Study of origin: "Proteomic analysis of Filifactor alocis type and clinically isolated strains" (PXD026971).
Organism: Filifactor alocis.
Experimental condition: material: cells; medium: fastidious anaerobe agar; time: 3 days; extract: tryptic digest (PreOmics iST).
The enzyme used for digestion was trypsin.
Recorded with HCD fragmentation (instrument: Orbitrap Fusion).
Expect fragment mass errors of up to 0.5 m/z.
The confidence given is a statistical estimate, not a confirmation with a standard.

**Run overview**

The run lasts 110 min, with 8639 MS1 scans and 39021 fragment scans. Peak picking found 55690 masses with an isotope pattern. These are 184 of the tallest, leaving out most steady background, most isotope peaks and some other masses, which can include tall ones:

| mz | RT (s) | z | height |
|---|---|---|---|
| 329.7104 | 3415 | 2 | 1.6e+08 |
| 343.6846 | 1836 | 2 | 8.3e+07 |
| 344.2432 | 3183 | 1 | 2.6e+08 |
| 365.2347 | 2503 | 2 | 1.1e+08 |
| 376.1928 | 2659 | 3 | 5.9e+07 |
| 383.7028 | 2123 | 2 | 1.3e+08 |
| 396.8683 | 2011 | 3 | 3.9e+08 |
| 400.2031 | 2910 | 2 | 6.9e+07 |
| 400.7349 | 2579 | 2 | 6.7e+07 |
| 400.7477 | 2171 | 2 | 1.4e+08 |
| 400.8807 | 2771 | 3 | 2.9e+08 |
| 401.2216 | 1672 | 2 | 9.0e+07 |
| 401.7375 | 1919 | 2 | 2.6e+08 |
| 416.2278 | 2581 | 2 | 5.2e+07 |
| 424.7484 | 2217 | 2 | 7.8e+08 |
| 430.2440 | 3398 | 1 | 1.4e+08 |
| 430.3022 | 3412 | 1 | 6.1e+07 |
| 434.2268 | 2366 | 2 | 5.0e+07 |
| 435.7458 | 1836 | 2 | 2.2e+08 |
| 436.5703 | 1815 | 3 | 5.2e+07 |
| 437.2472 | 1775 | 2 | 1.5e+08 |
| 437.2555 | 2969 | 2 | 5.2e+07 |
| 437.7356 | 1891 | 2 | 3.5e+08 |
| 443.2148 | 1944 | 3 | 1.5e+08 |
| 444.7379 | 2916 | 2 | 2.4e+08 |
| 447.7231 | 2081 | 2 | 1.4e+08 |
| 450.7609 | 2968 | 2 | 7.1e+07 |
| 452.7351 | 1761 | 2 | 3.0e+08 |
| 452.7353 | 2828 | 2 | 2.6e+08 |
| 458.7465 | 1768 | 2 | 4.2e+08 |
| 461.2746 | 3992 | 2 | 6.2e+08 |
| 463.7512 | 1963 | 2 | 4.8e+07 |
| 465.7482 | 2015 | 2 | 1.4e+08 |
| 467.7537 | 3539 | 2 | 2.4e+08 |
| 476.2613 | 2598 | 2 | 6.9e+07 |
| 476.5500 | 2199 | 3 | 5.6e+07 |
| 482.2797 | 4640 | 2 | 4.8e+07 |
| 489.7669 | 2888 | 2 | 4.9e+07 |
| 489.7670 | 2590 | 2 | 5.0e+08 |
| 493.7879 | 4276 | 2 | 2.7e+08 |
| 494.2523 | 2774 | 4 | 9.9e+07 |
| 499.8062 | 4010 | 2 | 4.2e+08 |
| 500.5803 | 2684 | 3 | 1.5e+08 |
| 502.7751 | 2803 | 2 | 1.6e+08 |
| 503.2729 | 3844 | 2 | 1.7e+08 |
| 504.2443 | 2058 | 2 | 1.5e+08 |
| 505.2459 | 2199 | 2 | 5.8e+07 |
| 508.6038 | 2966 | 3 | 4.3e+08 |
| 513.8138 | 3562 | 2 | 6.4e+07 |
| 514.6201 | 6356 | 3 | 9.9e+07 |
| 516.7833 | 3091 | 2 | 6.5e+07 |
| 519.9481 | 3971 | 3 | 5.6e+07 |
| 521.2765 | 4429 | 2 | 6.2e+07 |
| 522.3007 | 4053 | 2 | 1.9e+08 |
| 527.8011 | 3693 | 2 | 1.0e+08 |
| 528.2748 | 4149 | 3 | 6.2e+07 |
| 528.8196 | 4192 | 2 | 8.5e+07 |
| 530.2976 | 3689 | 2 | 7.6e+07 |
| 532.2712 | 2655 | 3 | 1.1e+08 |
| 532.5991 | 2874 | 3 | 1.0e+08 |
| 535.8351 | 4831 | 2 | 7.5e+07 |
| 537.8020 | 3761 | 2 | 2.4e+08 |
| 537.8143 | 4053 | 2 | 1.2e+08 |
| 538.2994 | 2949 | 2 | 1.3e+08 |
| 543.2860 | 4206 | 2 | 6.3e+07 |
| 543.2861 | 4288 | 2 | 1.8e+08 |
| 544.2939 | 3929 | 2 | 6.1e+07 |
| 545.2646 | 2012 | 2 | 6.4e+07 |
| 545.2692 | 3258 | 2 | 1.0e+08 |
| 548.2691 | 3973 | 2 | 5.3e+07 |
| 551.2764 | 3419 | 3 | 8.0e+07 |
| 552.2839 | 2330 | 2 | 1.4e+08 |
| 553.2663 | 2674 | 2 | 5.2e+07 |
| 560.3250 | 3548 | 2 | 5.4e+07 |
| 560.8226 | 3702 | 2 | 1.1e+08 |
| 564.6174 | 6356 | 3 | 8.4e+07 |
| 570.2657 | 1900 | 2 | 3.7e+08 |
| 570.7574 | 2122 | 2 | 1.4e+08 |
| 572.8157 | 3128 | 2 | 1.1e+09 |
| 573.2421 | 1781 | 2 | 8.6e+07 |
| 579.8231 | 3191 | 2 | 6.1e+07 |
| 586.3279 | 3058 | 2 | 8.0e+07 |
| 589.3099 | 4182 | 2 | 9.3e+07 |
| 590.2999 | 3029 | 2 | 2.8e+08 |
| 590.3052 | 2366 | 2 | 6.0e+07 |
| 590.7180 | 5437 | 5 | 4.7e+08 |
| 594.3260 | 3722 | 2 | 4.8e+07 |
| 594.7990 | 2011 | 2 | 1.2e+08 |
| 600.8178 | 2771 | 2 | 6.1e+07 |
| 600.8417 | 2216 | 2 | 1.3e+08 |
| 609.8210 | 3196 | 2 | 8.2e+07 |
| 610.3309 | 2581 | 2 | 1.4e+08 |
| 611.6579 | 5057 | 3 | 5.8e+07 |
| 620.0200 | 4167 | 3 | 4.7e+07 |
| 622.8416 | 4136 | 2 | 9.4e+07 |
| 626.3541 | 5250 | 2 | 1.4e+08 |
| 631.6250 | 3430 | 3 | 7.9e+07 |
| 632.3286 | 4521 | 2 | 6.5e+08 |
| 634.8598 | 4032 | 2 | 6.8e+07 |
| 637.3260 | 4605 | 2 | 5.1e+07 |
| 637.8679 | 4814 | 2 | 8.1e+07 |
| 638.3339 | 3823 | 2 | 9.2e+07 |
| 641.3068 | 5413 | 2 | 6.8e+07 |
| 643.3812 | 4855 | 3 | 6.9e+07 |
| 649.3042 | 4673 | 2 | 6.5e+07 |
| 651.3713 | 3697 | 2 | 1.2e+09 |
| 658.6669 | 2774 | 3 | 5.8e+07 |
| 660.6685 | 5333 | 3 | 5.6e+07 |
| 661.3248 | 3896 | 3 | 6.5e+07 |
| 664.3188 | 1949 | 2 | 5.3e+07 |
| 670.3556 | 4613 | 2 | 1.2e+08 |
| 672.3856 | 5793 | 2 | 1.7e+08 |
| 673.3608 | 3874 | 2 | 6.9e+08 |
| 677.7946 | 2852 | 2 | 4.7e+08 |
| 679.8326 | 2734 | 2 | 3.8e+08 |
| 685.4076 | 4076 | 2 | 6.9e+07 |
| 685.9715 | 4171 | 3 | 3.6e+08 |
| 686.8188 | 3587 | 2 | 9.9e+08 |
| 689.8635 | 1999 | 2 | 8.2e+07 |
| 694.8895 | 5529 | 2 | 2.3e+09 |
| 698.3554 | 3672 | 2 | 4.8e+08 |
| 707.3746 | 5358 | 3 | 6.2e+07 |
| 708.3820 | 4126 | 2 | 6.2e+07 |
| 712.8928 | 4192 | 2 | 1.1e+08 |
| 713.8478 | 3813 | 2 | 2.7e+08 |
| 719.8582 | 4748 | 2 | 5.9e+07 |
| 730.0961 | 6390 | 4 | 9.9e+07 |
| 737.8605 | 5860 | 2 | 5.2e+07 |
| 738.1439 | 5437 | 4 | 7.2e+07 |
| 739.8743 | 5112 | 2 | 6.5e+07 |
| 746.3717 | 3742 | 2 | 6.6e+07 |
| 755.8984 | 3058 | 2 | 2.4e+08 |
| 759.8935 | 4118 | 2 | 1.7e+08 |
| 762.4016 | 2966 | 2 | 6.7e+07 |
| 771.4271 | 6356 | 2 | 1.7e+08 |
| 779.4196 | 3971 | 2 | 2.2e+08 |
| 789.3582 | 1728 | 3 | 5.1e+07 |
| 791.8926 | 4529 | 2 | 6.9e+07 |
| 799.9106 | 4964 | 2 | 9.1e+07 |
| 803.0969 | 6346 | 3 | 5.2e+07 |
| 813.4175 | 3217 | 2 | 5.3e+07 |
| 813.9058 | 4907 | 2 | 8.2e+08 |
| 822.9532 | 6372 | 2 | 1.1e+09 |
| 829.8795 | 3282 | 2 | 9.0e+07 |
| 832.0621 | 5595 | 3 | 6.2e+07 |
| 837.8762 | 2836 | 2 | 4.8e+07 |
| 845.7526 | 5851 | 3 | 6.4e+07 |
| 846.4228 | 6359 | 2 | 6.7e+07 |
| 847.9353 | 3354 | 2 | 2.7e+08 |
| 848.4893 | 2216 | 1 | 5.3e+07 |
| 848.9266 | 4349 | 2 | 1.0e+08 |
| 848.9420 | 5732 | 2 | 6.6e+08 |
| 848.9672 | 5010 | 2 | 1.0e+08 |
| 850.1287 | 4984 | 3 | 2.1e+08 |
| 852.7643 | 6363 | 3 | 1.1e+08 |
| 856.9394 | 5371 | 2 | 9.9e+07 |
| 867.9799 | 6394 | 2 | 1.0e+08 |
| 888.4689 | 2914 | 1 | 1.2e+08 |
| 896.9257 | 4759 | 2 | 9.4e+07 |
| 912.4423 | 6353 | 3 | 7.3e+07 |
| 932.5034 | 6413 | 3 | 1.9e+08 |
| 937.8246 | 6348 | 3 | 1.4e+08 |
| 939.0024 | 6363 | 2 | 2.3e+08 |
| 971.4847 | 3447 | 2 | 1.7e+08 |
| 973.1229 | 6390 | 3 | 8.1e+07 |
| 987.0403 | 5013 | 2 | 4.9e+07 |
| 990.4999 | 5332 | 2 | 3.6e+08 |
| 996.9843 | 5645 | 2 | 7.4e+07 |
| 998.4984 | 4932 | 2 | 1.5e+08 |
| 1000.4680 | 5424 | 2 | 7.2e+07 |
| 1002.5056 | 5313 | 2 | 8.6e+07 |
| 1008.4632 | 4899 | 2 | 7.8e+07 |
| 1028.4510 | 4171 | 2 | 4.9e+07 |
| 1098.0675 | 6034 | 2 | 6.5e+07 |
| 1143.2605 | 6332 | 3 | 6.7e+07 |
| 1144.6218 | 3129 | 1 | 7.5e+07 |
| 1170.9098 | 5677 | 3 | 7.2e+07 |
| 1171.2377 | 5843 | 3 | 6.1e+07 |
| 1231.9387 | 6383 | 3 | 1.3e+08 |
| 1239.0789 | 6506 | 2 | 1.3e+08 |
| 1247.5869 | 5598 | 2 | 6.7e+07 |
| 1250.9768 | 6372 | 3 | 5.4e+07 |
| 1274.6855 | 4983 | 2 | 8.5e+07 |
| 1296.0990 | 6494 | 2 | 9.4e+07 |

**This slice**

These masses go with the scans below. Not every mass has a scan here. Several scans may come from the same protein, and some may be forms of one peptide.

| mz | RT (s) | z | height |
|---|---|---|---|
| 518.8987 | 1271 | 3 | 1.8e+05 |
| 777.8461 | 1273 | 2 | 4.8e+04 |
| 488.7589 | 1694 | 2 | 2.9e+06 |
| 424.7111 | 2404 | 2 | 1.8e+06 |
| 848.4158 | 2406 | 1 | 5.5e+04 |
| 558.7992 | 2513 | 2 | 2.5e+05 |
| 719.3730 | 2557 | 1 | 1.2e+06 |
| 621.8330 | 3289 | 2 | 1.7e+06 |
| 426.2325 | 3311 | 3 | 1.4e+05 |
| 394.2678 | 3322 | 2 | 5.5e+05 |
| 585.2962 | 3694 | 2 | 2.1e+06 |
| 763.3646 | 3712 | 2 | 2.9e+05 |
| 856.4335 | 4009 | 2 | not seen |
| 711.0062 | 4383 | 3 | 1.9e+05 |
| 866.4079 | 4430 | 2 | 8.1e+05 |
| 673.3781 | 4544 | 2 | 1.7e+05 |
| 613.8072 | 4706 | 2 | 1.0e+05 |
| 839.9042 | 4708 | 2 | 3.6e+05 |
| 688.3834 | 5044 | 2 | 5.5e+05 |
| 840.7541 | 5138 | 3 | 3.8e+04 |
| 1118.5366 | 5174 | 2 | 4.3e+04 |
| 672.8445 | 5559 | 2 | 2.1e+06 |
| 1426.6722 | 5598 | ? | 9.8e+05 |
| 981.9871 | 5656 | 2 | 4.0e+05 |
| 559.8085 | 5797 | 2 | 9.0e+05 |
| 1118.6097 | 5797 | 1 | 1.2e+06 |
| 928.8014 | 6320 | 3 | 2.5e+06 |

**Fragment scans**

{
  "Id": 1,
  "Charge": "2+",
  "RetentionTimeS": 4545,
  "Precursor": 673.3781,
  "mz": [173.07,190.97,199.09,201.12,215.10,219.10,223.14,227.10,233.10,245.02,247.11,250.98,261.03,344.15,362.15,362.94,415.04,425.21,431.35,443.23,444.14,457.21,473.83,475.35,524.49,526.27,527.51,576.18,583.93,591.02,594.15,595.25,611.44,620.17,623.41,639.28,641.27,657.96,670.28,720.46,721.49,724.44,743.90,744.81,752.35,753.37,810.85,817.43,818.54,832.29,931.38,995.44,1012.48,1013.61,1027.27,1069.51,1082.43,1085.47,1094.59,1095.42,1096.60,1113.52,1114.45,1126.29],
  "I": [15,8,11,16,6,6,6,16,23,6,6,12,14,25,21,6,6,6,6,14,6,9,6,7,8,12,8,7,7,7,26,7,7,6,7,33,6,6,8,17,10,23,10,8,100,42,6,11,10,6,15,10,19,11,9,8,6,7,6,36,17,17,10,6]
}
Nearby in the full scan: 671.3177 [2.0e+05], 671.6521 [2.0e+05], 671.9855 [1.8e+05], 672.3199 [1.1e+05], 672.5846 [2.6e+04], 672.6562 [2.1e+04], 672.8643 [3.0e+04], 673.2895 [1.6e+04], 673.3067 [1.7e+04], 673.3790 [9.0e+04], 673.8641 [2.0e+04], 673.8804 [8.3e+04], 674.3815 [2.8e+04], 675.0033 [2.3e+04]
Peaks accounted for: y2 233.10 | y5 594.15 | b5 526.27 | b6 639.28 | b7 752.35 | b9 1012.48 | b10 1113.52 | y5-H2O 576.18 | b9-NH3 995.44 | y5 M+1 595.25 | b7 M+1 753.37 | b9 M+1 1013.61 | b10 M+1 1114.45
Proposed sequence: ARNIALLPYTVD
Confidence in the match: high, 99%
Source protein: Small ribosomal subunit protein bS18 (rpsR, D6GSZ9)

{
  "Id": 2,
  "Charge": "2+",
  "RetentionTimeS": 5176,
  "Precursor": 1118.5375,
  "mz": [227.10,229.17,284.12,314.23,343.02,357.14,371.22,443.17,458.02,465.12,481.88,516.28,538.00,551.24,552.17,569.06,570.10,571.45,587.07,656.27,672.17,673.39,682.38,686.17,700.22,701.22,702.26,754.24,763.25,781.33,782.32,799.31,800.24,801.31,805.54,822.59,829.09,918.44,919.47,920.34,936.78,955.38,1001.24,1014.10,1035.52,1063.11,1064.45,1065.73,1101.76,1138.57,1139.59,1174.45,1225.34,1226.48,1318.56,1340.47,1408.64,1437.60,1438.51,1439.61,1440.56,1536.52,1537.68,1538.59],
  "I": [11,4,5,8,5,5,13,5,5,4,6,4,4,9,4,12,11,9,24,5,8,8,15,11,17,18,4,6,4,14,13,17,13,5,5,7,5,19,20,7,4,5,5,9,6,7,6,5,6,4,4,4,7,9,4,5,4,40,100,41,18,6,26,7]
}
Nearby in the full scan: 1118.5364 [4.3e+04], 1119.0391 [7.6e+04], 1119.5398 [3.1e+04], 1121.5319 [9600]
Peaks accounted for: y8 918.44 | y10 1138.57 | y12 1340.47 | y13 1437.60 | b4 371.22 | b5 458.02 | b6 587.07 | b7 700.22 | b8 799.31 | b13 1318.56 | y2-NH3 229.17 | y3-H2O 357.14 | y6-H2O 656.27 | y9-NH3 1064.45 | b6-H2O 569.06 | b7-H2O 682.38 | b8-H2O 781.33 | a4 343.02 | a7 672.17
Proposed sequence: SGPESEIVPDSGYPFEGIEVK
Confidence in the match: fairly high, 90%
Source protein: UDP-N-acetylglucosamine--N-acetylmuramyl-(pentapeptide) pyrophosphoryl-undecaprenol N-acetylglucosamine transferase (murG, D6GRV2)

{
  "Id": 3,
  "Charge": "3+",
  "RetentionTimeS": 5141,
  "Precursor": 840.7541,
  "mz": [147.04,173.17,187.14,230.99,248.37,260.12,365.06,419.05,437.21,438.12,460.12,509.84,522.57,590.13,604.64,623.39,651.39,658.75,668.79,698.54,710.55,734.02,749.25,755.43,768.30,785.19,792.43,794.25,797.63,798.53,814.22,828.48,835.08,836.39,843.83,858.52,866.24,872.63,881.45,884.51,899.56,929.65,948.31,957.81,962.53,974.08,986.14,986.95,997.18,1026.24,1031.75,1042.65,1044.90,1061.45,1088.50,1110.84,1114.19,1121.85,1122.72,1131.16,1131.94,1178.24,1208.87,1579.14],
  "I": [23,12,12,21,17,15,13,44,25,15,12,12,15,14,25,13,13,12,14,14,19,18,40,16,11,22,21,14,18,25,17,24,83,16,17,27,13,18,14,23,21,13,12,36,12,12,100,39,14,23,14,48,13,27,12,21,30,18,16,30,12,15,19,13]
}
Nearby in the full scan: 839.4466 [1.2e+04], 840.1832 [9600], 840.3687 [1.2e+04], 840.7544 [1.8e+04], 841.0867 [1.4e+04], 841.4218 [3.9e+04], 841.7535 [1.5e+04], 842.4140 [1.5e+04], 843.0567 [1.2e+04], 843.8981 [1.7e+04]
Peaks accounted for: y1 147.04 | y2 260.12 | y10²⁺ 604.64 | y14²⁺ 858.52 | y16²⁺ 957.81 | y17²⁺ 986.14 | y18²⁺ 1042.65 | b3 437.21 | b15²⁺ 881.45 | b19²⁺ 1131.16 | b3-H2O 419.05 | y7 or b15-H2O²⁺ 872.63 | p-H2O³⁺ 835.08
Proposed sequence: EFC[Carbamidomethyl]LGPTHEEIFTSLVRDELK
Confidence in the match: high, 99%
Source protein: Proline--tRNA ligase (proS, D6GST7)

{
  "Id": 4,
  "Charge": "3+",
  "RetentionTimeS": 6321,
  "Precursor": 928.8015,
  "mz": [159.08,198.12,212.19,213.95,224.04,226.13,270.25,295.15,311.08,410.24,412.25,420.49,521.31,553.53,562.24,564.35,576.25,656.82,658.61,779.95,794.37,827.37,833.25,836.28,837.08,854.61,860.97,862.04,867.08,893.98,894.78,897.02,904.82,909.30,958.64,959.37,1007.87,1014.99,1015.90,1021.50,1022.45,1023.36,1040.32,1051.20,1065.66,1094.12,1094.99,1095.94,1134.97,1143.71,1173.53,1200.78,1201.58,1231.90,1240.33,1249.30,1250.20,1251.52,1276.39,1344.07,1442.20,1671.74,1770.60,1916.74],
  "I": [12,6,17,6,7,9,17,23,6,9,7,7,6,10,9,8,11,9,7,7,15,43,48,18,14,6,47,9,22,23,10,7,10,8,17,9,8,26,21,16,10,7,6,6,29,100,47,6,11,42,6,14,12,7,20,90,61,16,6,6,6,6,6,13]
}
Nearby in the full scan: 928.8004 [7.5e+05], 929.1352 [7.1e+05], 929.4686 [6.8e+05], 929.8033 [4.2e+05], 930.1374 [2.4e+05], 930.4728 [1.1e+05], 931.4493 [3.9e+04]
Peaks accounted for: y4 521.31 | y7 794.37 | y9 1021.50 | y11²⁺ 658.61 | y13²⁺ 779.95 | y14 1671.74 | y14²⁺ 836.28 | y15²⁺ 893.98 | y16²⁺ 958.64 | y17²⁺ 1014.99 | y18²⁺ 1065.66 | y19²⁺ 1094.12 | y20²⁺ 1143.71 | y21²⁺ 1200.78 | y22²⁺ 1249.30 | y22³⁺ 833.25 | y23³⁺ 867.08 | y22-H2O²⁺ 1240.33 | y23-H2O³⁺ 860.97 | b3-H2O 270.25 | a2 159.08 | y14-H2O²⁺ or y22-H2O³⁺ 827.37 | y20-H2O²⁺ or y20-NH3²⁺ 1134.97 | y9 M+1 1022.45
Proposed sequence: VSTPNVGTIEDLENFFQVSADRFAK
Confidence in the match: high, 99%
Source protein: Proline--tRNA ligase (proS, D6GST7)

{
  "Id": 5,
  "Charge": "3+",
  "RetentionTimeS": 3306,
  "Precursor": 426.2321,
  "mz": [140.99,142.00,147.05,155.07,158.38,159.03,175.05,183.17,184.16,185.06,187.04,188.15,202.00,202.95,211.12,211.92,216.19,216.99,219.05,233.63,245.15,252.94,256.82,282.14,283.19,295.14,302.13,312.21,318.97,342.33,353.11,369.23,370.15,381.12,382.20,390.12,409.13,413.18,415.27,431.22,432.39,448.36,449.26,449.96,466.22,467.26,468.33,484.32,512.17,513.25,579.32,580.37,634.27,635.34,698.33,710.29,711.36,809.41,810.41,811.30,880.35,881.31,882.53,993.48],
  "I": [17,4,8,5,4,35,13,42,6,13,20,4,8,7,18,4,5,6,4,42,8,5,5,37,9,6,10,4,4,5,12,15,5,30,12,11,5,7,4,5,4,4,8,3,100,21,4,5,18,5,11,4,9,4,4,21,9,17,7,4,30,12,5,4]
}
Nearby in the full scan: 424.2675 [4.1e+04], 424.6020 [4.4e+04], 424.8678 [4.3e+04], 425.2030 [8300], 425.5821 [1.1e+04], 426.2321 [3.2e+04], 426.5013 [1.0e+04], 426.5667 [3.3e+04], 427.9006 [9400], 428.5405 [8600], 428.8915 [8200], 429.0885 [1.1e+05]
Peaks accounted for: y1 175.05 | y2 312.21 | y3²⁺ 185.06 | y4 466.22 | y4²⁺ 233.63 | y5 579.32 | y6 710.29 | y7 809.41 | y8 880.35 | y9 993.48 | b2 187.04 | b7 698.33 | y2-NH3 295.14 | y4-NH3 449.26 | a2 159.03 | y3 or a4 369.23 | y4 M+1 467.26 | y5 M+1 580.37 | y6 M+1 711.36 | y7 M+1 810.41 | y8 M+1 881.31
Proposed sequence: GEPIAVMIPGHR
Confidence in the match: high, 99%
Source protein: Proline--tRNA ligase (proS, D6GST7)

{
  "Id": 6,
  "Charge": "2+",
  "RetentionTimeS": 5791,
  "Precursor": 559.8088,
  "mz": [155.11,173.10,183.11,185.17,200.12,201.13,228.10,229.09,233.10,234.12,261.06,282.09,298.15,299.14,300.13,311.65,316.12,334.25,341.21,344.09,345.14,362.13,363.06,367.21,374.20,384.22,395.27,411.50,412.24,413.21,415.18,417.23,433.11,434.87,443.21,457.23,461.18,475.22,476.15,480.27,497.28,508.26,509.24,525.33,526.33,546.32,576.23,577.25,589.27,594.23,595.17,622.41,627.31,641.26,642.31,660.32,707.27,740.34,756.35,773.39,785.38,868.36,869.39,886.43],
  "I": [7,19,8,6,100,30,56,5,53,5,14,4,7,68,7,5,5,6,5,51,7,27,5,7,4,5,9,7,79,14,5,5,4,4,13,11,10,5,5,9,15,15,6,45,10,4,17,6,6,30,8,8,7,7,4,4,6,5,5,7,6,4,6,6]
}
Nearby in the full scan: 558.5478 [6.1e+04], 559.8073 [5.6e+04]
Against scan 1, the neutral mass is about 227.14 Da lighter. Recurring here: scan 1's y2 and y5. Moved by the same mass: that scan's b5 to 299.14 (b3 here), b6 to 412.24 (b4 here), b7 to 525.33 (b5 here), b9 to 785.38 (b7 here), b10 to 886.43 (b8 here).
Peaks accounted for: y2 233.10 | y3 334.25 | y4 497.28 | y5 594.23 | y6 707.27 | b2 228.10 | b3 299.14 | b4 412.24 | b5 525.33 | b6 622.41 | b7 785.38 | b8 886.43 | y3-H2O 316.12 | y5-H2O 576.23 | b3-NH3 282.09 | b4-NH3 395.27 | b5-NH3 508.26 | b8-NH3 869.39 | a2 200.12 | a4 384.22 | b4 M+1 413.21 | b5-NH3 M+1 509.24 | b5 M+1 526.33 | y5-H2O M+1 577.25 | y5 M+1 595.17
Proposed sequence: NIALLPYTVD
Confidence in the match: high, 99%
Source protein: Small ribosomal subunit protein bS18 (rpsR, D6GSZ9)

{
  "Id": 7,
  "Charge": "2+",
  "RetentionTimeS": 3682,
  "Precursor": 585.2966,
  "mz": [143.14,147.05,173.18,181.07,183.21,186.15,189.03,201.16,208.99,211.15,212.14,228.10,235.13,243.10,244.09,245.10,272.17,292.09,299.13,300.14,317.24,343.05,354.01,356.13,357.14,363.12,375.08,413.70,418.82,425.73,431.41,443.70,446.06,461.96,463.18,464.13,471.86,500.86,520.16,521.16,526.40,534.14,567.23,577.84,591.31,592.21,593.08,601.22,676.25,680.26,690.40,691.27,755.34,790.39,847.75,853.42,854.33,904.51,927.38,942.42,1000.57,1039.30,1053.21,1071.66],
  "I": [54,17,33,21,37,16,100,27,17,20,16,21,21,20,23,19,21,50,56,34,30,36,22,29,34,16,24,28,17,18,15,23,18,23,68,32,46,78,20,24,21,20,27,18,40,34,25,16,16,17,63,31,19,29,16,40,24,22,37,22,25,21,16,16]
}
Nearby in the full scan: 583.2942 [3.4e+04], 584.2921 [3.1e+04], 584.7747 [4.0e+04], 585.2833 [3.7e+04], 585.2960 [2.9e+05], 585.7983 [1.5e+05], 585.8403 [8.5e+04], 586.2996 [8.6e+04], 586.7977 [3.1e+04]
Peaks accounted for: y2 189.03 | y3 317.24 | y8 942.42 | b2 228.10 | b3 343.05 | b6 690.40 | b7 853.42 | y3-H2O 299.13 | y5-NH3 534.14 | b2-NH3 211.15 | b5-H2O 601.22 | b6 M+1 691.27 | b7 M+1 854.33
Proposed sequence: VKDEFAYQGL
Confidence in the match: fairly high, 95%
Source protein: Proline--tRNA ligase (proS, D6GST7)

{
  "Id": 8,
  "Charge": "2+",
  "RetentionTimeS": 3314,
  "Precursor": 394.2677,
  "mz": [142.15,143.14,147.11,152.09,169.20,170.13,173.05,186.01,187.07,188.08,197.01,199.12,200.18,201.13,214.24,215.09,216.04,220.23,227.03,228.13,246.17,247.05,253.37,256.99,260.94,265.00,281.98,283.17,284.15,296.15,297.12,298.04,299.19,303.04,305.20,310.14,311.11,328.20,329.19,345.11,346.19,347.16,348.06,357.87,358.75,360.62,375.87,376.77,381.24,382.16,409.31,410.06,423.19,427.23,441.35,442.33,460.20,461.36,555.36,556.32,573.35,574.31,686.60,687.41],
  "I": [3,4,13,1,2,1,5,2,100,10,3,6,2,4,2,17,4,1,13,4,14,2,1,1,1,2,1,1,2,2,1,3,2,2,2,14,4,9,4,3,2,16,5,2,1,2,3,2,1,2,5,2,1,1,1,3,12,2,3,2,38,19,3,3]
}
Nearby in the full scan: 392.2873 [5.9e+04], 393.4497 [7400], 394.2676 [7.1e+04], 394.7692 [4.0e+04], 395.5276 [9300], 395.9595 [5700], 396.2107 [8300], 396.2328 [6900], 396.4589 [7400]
Peaks accounted for: y1 147.11 | y2 246.17 | y3 347.16 | y4 460.20 | y5 573.35 | y6 686.60 | b2 215.09 | b3 328.20 | y4-H2O 442.33 | y5-H2O 555.36 | b2-H2O 197.01 | b3-H2O 310.14 | a2 187.07 | y4 M+1 461.36 | y5 M+1 574.31
Proposed sequence: TLLLTVK
Confidence in the match: high, 99%
Source protein: Proline--tRNA ligase (proS, D6GST7)

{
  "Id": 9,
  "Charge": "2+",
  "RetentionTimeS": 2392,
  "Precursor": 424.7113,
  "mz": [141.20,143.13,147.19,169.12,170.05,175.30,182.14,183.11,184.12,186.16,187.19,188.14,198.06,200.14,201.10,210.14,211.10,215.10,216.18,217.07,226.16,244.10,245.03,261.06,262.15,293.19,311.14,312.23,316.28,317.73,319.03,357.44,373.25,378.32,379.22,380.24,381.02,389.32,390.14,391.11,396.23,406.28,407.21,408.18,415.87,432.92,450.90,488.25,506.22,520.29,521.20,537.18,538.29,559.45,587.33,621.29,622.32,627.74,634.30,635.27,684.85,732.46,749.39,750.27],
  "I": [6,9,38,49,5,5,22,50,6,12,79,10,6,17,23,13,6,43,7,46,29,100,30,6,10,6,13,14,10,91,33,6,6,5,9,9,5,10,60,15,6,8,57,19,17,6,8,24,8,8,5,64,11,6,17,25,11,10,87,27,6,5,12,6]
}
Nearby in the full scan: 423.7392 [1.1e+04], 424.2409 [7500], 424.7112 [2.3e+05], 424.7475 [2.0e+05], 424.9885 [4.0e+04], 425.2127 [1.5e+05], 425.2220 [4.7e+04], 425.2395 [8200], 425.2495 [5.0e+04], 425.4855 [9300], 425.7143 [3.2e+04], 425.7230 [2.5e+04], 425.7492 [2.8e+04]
Peaks accounted for: y1 147.19 | y2 262.15 | y3 319.03 | y4 390.14 | y5 537.18 | y6 634.30 | y6²⁺ 317.73 | y7 749.39 | b2 215.10 | b3 312.23 | b6 587.33 | y4-NH3 373.25 | y5-NH3 520.29 | a2 187.19 | p-H2O²⁺ 415.87 | y4 M+1 391.11 | y5 M+1 538.29 | y6 M+1 635.27 | y7 M+1 750.27
Proposed sequence: VDPFAGDK
Confidence in the match: high, 99%
Source protein: Small ribosomal subunit protein bS18 (rpsR, D6GSZ9)

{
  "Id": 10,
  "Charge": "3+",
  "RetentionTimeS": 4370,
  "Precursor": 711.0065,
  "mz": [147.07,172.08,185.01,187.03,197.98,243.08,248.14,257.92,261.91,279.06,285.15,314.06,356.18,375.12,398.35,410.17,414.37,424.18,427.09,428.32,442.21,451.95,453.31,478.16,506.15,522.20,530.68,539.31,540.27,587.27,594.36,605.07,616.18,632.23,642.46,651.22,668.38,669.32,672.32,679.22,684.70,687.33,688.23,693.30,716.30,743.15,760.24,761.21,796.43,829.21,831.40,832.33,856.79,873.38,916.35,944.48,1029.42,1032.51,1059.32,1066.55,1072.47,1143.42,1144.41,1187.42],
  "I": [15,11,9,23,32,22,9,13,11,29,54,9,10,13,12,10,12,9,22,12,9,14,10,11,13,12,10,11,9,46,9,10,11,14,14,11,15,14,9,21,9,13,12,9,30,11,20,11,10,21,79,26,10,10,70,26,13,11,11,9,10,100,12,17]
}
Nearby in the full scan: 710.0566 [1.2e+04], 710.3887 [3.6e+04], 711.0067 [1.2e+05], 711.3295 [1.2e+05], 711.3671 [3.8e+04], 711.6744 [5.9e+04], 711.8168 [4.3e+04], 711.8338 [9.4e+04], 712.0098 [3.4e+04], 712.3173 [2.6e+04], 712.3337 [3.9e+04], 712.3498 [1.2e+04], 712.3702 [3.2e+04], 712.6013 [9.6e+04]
Peaks accounted for: y1 147.07 | y2 248.14 | y4 540.27 | y5 668.38 | y6 831.40 | y7 944.48 | y8 1072.47 | b3²⁺ 187.03 | b5 632.23 | b6 760.24 | b7 873.38 | b9²⁺ 530.68 | b10 1187.42 | b10²⁺ 594.36 | b13²⁺ 796.43 | y4-H2O 522.20 | y5-NH3 or b11²⁺ 651.22 | b6 M+1 761.21 | y6 M+1 832.33
Proposed sequence: KEDQMQLGEQLYQEYTK
Confidence in the match: high, 99%
Source protein: Proline--tRNA ligase (proS, D6GST7)

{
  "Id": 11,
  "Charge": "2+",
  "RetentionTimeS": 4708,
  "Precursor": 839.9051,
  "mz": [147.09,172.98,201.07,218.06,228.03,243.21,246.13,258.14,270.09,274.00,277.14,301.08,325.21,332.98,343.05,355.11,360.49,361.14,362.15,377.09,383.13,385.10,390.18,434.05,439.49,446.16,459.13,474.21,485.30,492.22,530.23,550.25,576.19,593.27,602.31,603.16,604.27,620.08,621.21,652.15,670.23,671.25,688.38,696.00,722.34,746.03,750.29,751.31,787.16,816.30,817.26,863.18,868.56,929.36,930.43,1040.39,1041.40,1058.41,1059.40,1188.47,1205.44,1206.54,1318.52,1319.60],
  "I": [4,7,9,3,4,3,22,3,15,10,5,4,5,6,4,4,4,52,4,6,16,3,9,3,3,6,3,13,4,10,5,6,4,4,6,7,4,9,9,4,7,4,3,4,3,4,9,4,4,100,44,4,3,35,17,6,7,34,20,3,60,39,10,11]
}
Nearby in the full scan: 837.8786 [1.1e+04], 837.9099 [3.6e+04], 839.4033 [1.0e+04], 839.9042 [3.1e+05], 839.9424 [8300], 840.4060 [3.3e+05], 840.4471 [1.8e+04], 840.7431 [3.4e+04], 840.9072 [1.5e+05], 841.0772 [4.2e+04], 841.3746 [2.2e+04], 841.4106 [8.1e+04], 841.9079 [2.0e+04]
Peaks accounted for: y1 147.09 | y3 377.09 | y4 492.22 | y5 620.08 | y7 816.30 | y8 929.36 | y9 1058.41 | y10 1205.44 | y11 1318.52 | b2 201.07 | b3 361.14 | b4 474.21 | b5 621.21 | b6 750.29 | b7 863.18 | y2-H2O 258.14 | y5-H2O 602.31 | y9-H2O 1040.39 | y10-NH3 1188.47 | b3-H2O 343.05 | a2 172.98 | a3 332.98 | a4 446.16 | a5 593.27 | a6 722.34 | b3 M+1 362.15 | b6 M+1 751.31 | y7 M+1 817.26 | y8 M+1 930.43 | y10 M+1 1206.54 | y11 M+1 1319.60
Proposed sequence: AEC[Carbamidomethyl]IFELPVQDTEK
Confidence in the match: high, 99%
Source protein: Proline--tRNA ligase (proS, D6GST7)

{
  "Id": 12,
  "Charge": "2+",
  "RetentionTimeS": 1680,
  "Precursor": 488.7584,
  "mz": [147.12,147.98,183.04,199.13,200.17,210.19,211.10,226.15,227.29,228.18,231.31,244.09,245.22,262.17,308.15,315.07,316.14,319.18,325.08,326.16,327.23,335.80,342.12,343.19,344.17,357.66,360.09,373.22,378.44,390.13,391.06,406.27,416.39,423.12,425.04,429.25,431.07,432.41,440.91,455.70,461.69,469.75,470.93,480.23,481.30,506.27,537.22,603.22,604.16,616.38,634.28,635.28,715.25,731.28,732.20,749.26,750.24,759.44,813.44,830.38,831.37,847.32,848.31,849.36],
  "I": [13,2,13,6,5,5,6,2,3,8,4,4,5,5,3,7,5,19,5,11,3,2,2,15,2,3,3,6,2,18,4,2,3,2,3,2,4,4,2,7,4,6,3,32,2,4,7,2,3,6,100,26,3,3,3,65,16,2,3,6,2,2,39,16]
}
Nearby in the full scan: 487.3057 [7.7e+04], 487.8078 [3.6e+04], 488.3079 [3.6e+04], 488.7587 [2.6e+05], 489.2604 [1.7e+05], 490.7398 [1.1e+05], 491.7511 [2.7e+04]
Against scan 9, this peptide measures about 128.09 Da heavier. Shared peaks include that scan's y1, y2, y3, y4, y5, y6 and y7. Moved by the same mass: scan 9's b2 to 343.19 (b3 here), b6 to 715.25 (b7 here).
Peaks accounted for: y1 147.12 | y2 262.17 | y3 319.18 | y4 390.13 | y5 537.22 | y6 634.28 | y7 749.26 | y8 848.31 | b2 228.18 | b3 343.19 | b7 715.25 | y2-H2O 244.09 | y6-H2O 616.38 | y7-H2O 731.28 | b2-H2O 210.19 | b2-NH3 211.10 | b3-H2O 325.08 | b3-NH3 326.16 | b4-NH3 423.12 | b8-NH3 813.44 | y4 M+1 391.06 | y6 M+1 635.28 | y7 M+1 750.24 | y8 M+1 849.36
Proposed sequence: KVDPFAGDK
Confidence in the match: high, 99%
Source protein: Small ribosomal subunit protein bS18 (rpsR, D6GSZ9)

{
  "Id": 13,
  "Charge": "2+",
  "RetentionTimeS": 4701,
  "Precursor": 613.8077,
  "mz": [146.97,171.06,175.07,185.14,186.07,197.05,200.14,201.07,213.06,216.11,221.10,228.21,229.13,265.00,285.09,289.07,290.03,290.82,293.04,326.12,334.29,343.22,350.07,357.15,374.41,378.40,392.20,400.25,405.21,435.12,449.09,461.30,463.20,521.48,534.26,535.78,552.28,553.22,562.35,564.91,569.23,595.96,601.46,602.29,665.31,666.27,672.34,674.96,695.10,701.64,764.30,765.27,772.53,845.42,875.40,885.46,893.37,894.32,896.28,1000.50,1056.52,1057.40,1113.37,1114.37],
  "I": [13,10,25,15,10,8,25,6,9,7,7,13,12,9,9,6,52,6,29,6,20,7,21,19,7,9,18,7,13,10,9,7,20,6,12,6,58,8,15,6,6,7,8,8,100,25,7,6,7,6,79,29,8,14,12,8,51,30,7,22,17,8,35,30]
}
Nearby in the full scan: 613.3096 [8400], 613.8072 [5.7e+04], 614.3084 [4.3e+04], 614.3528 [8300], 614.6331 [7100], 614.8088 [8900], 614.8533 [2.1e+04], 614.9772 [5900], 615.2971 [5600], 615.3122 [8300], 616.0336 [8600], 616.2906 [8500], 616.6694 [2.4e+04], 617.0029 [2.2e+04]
Peaks accounted for: y1 175.07 | y2 290.03 | y3 405.21 | y4 552.28 | y5 665.31 | y6 764.30 | y7 893.37 | y8 1056.52 | y9 1113.37 | b2 171.06 | b3 334.29 | b4 463.20 | b5 562.35 | y7-H2O 875.40 | a4 435.12 | y4-H2O or a5 534.26 | y4 M+1 553.22 | y5 M+1 666.27 | y6 M+1 765.27 | y7 M+1 894.32 | y8 M+1 1057.40 | y9 M+1 1114.37
Proposed sequence: LGYEVLFDDR
Confidence in the match: high, 99%
Source protein: Proline--tRNA ligase (proS, D6GST7)

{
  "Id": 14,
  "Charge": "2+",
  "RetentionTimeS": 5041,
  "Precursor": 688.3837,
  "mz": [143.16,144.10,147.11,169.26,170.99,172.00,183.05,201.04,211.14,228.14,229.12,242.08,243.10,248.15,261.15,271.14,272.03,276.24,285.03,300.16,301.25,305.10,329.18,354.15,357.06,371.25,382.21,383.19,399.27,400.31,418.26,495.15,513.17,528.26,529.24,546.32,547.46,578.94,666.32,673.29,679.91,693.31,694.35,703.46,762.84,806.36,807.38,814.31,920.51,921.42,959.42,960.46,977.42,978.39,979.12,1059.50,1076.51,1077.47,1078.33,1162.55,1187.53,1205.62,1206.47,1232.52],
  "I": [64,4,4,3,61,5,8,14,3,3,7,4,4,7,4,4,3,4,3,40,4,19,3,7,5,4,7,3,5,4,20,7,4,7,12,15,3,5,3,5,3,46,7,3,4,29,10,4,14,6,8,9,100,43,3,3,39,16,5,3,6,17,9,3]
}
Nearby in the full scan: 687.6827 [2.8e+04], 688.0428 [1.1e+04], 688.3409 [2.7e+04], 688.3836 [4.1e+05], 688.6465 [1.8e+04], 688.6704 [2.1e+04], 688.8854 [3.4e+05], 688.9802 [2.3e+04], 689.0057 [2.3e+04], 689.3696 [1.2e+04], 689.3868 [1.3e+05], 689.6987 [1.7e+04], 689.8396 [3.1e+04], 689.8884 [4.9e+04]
Peaks accounted for: y1 147.11 | y2 248.15 | y3 305.10 | y4 418.26 | y5 546.32 | y6 693.31 | y7 806.36 | y8 920.51 | y9 977.42 | y10 1076.51 | y11 1205.62 | b2 170.99 | b3 300.16 | b4 399.27 | y5-H2O 528.26 | y5-NH3 529.24 | y9-H2O 959.42 | y9-NH3 960.46 | y10-NH3 1059.50 | y11-H2O 1187.53 | b7-NH3 666.32 | a2 143.16 | a4 371.25 | y5 M+1 547.46 | y6 M+1 694.35 | y7 M+1 807.38 | y8 M+1 921.42 | y9 M+1 978.39 | y10 M+1 1077.47 | y11 M+1 1206.47
Proposed sequence: GIEVGNIFQLGTK
Confidence in the match: high, 99%
Source protein: Proline--tRNA ligase (proS, D6GST7)

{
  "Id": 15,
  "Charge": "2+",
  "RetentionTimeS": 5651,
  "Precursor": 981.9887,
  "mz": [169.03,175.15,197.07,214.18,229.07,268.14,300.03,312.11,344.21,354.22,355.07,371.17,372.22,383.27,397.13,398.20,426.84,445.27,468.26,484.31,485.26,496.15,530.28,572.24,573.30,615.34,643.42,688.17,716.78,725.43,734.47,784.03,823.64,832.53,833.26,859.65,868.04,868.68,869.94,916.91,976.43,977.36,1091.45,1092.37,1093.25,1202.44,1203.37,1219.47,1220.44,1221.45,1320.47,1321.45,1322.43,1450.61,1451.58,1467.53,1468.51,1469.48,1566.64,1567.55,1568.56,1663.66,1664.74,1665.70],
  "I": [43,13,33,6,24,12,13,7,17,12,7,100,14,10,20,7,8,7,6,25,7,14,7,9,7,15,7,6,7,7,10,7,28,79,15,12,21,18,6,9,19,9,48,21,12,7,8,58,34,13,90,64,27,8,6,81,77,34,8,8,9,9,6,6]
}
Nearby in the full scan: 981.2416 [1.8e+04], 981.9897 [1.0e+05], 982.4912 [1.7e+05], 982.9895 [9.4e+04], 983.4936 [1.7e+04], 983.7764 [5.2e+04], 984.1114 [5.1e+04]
Peaks accounted for: -
Proposed sequence: none found

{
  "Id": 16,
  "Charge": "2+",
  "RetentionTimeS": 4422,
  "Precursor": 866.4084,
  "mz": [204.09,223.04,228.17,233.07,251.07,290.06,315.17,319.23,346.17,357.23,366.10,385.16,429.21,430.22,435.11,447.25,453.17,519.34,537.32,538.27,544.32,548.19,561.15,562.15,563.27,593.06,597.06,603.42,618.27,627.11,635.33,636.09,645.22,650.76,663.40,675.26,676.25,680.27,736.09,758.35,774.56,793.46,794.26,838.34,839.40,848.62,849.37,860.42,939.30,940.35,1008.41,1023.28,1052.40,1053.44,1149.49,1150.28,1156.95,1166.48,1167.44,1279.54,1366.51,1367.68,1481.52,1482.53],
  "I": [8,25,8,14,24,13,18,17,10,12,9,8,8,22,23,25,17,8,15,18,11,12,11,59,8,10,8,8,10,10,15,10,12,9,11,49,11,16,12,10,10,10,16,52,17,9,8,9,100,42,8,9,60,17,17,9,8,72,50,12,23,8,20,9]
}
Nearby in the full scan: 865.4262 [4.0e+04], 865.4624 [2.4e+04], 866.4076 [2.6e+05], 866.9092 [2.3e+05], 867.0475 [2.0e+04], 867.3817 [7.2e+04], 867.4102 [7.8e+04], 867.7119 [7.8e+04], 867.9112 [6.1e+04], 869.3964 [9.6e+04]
Peaks accounted for: y2 204.09 | y3 319.23 | y4 447.25 | y5 562.15 | y6 675.26 | y7 838.34 | y8 939.30 | y9 1052.40 | y10 1166.48 | y11 1279.54 | y12 1366.51 | y13 1481.52 | b2 251.07 | b3 366.10 | b4 453.17 | b6 680.27 | b7 793.46 | y4-H2O 429.21 | y4-NH3 430.22 | y10-NH3 1149.49 | b2-H2O 233.07 | b4-H2O 435.11 | b5-H2O 548.19 | b6-NH3 663.40 | a2 223.04 | a5 538.27 | y5 M+1 563.27 | y6 M+1 676.25 | y7 M+1 839.40 | y8 M+1 940.35 | y9 M+1 1053.44 | y10 M+1 1167.44 | y12 M+1 1367.68 | y13 M+1 1482.53
Proposed sequence: YSDSLNLTYLDQDGK
Confidence in the match: high, 99%
Source protein: Proline--tRNA ligase (proS, D6GST7)

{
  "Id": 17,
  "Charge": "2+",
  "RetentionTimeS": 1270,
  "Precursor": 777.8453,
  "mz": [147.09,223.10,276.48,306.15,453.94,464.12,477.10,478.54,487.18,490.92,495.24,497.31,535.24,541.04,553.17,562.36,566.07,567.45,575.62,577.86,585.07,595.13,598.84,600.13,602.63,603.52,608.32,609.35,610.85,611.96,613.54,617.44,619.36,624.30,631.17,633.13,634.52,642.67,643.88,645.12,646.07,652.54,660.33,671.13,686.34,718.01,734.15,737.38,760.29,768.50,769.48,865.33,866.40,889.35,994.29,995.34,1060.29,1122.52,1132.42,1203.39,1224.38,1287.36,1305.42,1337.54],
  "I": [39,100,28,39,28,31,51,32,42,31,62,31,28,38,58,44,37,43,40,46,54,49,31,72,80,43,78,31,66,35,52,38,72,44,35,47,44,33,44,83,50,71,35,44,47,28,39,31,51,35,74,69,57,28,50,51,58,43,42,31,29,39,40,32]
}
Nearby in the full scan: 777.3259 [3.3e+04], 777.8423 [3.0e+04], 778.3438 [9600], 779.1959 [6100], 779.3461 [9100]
Peaks accounted for: y1 147.09 | y4 495.24 | y5 624.30 | y7 889.35 | y9 1132.42 | y10 1203.39 | b9 1060.29 | b11 1337.54 | b5-NH3 535.24 | a2 223.10
Proposed sequence: SYTAENHQEYNAK
Confidence in the match: high, 99%
Source protein: UDP-N-acetylglucosamine--N-acetylmuramyl-(pentapeptide) pyrophosphoryl-undecaprenol N-acetylglucosamine transferase (murG, D6GRV2)

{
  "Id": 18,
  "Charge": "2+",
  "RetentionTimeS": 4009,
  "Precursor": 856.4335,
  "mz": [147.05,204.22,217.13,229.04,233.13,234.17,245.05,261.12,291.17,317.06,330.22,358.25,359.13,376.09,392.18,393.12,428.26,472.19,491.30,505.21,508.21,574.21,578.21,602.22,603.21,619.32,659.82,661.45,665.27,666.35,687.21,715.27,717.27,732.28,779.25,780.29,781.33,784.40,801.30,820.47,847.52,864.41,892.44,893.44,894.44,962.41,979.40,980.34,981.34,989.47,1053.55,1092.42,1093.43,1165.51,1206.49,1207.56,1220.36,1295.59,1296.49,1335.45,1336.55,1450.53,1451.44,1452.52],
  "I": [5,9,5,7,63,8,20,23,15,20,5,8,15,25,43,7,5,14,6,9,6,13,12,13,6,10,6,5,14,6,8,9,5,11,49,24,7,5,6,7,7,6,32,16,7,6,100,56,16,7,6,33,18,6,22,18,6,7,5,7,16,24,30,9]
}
Peaks accounted for: -
Proposed sequence: not identified

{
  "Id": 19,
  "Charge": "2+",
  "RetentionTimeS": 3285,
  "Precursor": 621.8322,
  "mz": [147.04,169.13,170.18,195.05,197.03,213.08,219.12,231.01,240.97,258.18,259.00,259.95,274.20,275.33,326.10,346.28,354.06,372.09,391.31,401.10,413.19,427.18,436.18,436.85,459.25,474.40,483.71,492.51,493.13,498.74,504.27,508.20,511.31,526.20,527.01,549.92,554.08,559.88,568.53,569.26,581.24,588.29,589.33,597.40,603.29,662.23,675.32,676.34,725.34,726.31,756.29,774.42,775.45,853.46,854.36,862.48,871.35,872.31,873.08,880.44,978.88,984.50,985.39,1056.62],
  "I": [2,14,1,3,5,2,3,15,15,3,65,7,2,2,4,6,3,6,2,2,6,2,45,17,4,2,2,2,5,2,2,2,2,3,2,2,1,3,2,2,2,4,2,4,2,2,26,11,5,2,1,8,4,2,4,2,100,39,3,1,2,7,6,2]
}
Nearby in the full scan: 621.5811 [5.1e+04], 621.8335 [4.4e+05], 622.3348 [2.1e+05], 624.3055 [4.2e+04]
Peaks accounted for: y1 147.04 | y3 346.28 | y4 459.25 | y5 588.29 | y6 675.32 | y7 774.42 | y8 871.35 | y8²⁺ 436.18 | y9 984.50 | b2 259.00 | b3 372.09 | y2-NH3 258.18 | y8-NH3 854.36 | b2-H2O 240.97 | b3-H2O 354.06 | a2 231.01 | y6 M+1 676.34 | y7 M+1 775.45 | y8 M+1 872.31
Proposed sequence: EEIPVSEIAQK
Confidence in the match: high, 99%
Source protein: Proline--tRNA ligase (proS, D6GST7)

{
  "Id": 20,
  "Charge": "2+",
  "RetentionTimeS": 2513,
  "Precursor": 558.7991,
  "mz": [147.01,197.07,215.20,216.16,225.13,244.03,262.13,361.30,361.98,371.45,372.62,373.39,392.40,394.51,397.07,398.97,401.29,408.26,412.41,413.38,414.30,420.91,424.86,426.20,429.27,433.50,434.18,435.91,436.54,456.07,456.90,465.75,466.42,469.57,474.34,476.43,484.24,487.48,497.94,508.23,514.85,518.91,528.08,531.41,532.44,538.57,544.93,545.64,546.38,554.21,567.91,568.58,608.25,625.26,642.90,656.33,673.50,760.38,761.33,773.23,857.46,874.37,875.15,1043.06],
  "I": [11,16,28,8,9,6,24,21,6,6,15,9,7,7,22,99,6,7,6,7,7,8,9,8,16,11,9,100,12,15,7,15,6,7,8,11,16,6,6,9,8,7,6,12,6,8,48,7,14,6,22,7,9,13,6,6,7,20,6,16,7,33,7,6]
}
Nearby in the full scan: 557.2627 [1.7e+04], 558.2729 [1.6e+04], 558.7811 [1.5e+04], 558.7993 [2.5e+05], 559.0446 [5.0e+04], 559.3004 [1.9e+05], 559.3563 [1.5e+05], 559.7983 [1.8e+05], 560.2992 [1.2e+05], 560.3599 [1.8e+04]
Peaks accounted for: y1 147.01 | y2 262.13 | y3 361.30 | y4 474.34 | y7 760.38 | y8 874.37 | y2-H2O 244.03 | y6-NH3 656.33 | y8-NH3 857.46 | b2-H2O 225.13 | b4-H2O 426.20 | b5-H2O 554.21 | b6-H2O 625.26 | a2 215.20 | y7 M+1 761.33
Proposed sequence: ELNSQALVDK
Confidence in the match: high, 99%
Source protein: UDP-N-acetylglucosamine--N-acetylmuramyl-(pentapeptide) pyrophosphoryl-undecaprenol N-acetylglucosamine transferase (murG, D6GRV2)

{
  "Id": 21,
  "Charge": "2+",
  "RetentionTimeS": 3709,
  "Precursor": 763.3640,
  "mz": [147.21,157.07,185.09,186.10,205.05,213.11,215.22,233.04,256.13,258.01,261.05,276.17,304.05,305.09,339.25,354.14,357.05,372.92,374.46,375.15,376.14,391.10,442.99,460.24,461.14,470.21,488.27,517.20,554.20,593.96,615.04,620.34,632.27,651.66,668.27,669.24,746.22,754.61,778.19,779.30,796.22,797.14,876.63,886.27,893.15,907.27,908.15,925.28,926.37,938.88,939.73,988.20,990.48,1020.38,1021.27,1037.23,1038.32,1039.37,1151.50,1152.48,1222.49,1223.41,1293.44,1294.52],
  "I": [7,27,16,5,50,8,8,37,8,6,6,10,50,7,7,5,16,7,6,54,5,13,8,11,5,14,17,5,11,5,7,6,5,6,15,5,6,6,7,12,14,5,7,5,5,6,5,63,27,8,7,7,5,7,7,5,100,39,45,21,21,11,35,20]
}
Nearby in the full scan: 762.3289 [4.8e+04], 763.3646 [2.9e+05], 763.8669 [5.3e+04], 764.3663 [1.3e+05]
Peaks accounted for: y2 276.17 | y3 391.10 | y4 554.20 | y5 668.27 | y6 796.22 | y7 925.28 | y8 1038.32 | y9 1151.50 | y10 1222.49 | y11 1293.44 | b2 233.04 | b3 304.05 | b4 375.15 | b5 488.27 | y2-H2O 258.01 | y6-H2O 778.19 | y6-NH3 779.30 | y7-H2O 907.27 | y8-H2O 1020.38 | b4-H2O 357.05 | b5-H2O 470.21 | a2 205.05 | a5 460.24 | b4 M+1 376.14 | y5 M+1 669.24 | y6 M+1 797.14 | y7-H2O M+1 908.15 | y7 M+1 926.37 | y8 M+1 1039.37 | y9 M+1 1152.48 | y10 M+1 1223.41 | y11 M+1 1294.52
Proposed sequence: TMAAIIEQNYDEK
Confidence in the match: high, 99%
Source protein: Proline--tRNA ligase (proS, D6GST7)

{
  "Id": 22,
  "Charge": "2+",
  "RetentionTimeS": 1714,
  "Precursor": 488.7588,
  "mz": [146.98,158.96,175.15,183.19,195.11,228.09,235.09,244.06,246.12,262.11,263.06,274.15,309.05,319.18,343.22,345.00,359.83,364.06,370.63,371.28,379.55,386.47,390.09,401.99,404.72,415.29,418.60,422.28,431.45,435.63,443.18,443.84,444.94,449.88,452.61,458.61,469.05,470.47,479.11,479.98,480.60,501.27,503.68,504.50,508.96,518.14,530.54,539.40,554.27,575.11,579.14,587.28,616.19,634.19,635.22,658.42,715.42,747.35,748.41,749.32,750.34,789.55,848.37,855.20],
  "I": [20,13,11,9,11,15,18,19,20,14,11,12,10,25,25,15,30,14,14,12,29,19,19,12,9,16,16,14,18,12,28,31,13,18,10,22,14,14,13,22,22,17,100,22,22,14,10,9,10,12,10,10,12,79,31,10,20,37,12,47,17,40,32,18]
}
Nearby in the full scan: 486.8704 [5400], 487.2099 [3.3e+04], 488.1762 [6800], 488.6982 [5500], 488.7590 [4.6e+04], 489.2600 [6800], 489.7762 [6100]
The same precursor as scan 12. Recurring here: that scan's b7, y1, y2, y3, y4, y6, y7 and y8.
Peaks accounted for: y1 146.98 | y2 262.11 | y3 319.18 | y4 390.09 | y6 634.19 | y7 749.32 | y8 848.37 | b2 228.09 | b3 343.22 | b5 587.28 | b6 658.42 | b7 715.42 | y2-H2O 244.06 | b4-H2O 422.28 | p-H2O²⁺ 479.98 | y6 M+1 635.22 | y7 M+1 750.34
Proposed sequence: KVDPFAGDK
Confidence in the match: high, 99%
Source protein: Small ribosomal subunit protein bS18 (rpsR, D6GSZ9)

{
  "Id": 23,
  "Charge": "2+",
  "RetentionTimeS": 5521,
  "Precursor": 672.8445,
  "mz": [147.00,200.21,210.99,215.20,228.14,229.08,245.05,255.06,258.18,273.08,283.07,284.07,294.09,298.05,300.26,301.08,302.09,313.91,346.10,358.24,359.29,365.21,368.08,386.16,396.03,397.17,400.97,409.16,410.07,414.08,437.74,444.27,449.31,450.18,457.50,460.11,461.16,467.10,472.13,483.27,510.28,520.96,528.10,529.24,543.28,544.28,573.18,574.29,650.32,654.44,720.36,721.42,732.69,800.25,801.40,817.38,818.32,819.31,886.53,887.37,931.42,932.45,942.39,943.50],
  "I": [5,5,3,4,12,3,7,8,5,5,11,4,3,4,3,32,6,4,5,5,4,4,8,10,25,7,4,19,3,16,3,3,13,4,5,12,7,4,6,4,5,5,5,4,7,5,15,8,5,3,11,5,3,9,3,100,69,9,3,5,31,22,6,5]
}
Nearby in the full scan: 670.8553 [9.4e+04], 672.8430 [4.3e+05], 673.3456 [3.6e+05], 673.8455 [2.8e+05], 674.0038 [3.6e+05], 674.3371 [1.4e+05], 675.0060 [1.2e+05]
Peaks accounted for: -
Proposed sequence: none found

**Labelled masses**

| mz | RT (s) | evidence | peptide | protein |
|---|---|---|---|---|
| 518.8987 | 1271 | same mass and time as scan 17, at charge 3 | SYTAENHQEYNAK | murG |
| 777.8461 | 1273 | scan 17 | SYTAENHQEYNAK | murG |
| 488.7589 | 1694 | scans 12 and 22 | KVDPFAGDK | rpsR |
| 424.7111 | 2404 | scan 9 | VDPFAGDK | rpsR |
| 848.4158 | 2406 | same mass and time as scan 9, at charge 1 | VDPFAGDK | rpsR |
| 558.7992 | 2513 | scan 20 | ELNSQALVDK | murG |
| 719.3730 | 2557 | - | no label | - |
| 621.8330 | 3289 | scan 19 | EEIPVSEIAQK | proS |
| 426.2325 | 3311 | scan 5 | GEPIAVMIPGHR | proS |
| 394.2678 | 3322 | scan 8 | TLLLTVK | proS |
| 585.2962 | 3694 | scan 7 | VKDEFAYQGL | proS |
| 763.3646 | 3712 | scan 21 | TMAAIIEQNYDEK | proS |
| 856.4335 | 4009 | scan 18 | no label | - |
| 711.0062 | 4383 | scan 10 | KEDQMQLGEQLYQEYTK | proS |
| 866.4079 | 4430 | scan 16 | YSDSLNLTYLDQDGK | proS |
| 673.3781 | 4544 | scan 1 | ARNIALLPYTVD | rpsR |
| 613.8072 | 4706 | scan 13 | LGYEVLFDDR | proS |
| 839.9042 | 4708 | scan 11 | AEC[Carbamidomethyl]IFELPVQDTEK | proS |
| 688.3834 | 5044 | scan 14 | GIEVGNIFQLGTK | proS |
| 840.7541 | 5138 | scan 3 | EFC[Carbamidomethyl]LGPTHEEIFTSLVRDELK | proS |
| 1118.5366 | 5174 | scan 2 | SGPESEIVPDSGYPFEGIEVK | murG |
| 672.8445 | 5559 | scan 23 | no label | - |
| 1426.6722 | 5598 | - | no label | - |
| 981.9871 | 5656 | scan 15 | no label | - |
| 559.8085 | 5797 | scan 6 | NIALLPYTVD | rpsR |
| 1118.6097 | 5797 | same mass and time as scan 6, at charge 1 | NIALLPYTVD | rpsR |
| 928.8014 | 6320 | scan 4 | VSTPNVGTIEDLENFFQVSADRFAK | proS |

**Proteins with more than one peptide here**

- Scans 1, 6, 9, 12 and 22: 4 peptides of Small ribosomal subunit protein bS18 (rpsR, D6GSZ9). These scans cover residues 13-21 and 66-77 of its 77 residues.
- Scans 2, 17 and 20: 3 peptides of UDP-N-acetylglucosamine--N-acetylmuramyl-(pentapeptide) pyrophosphoryl-undecaprenol N-acetylglucosamine transferase (murG, D6GRV2). These scans cover residues 40-60, 289-301 and 316-325 of its 364 residues.
- Scans 3, 4, 5, 7, 8, 10, 11, 13, 14, 16, 19 and 21: 12 peptides of Proline--tRNA ligase (proS, D6GST7). These scans cover residues 126-146, 259-272, 278-321, 431-458, 474-486, 508-534 and 576-596 of its 596 residues.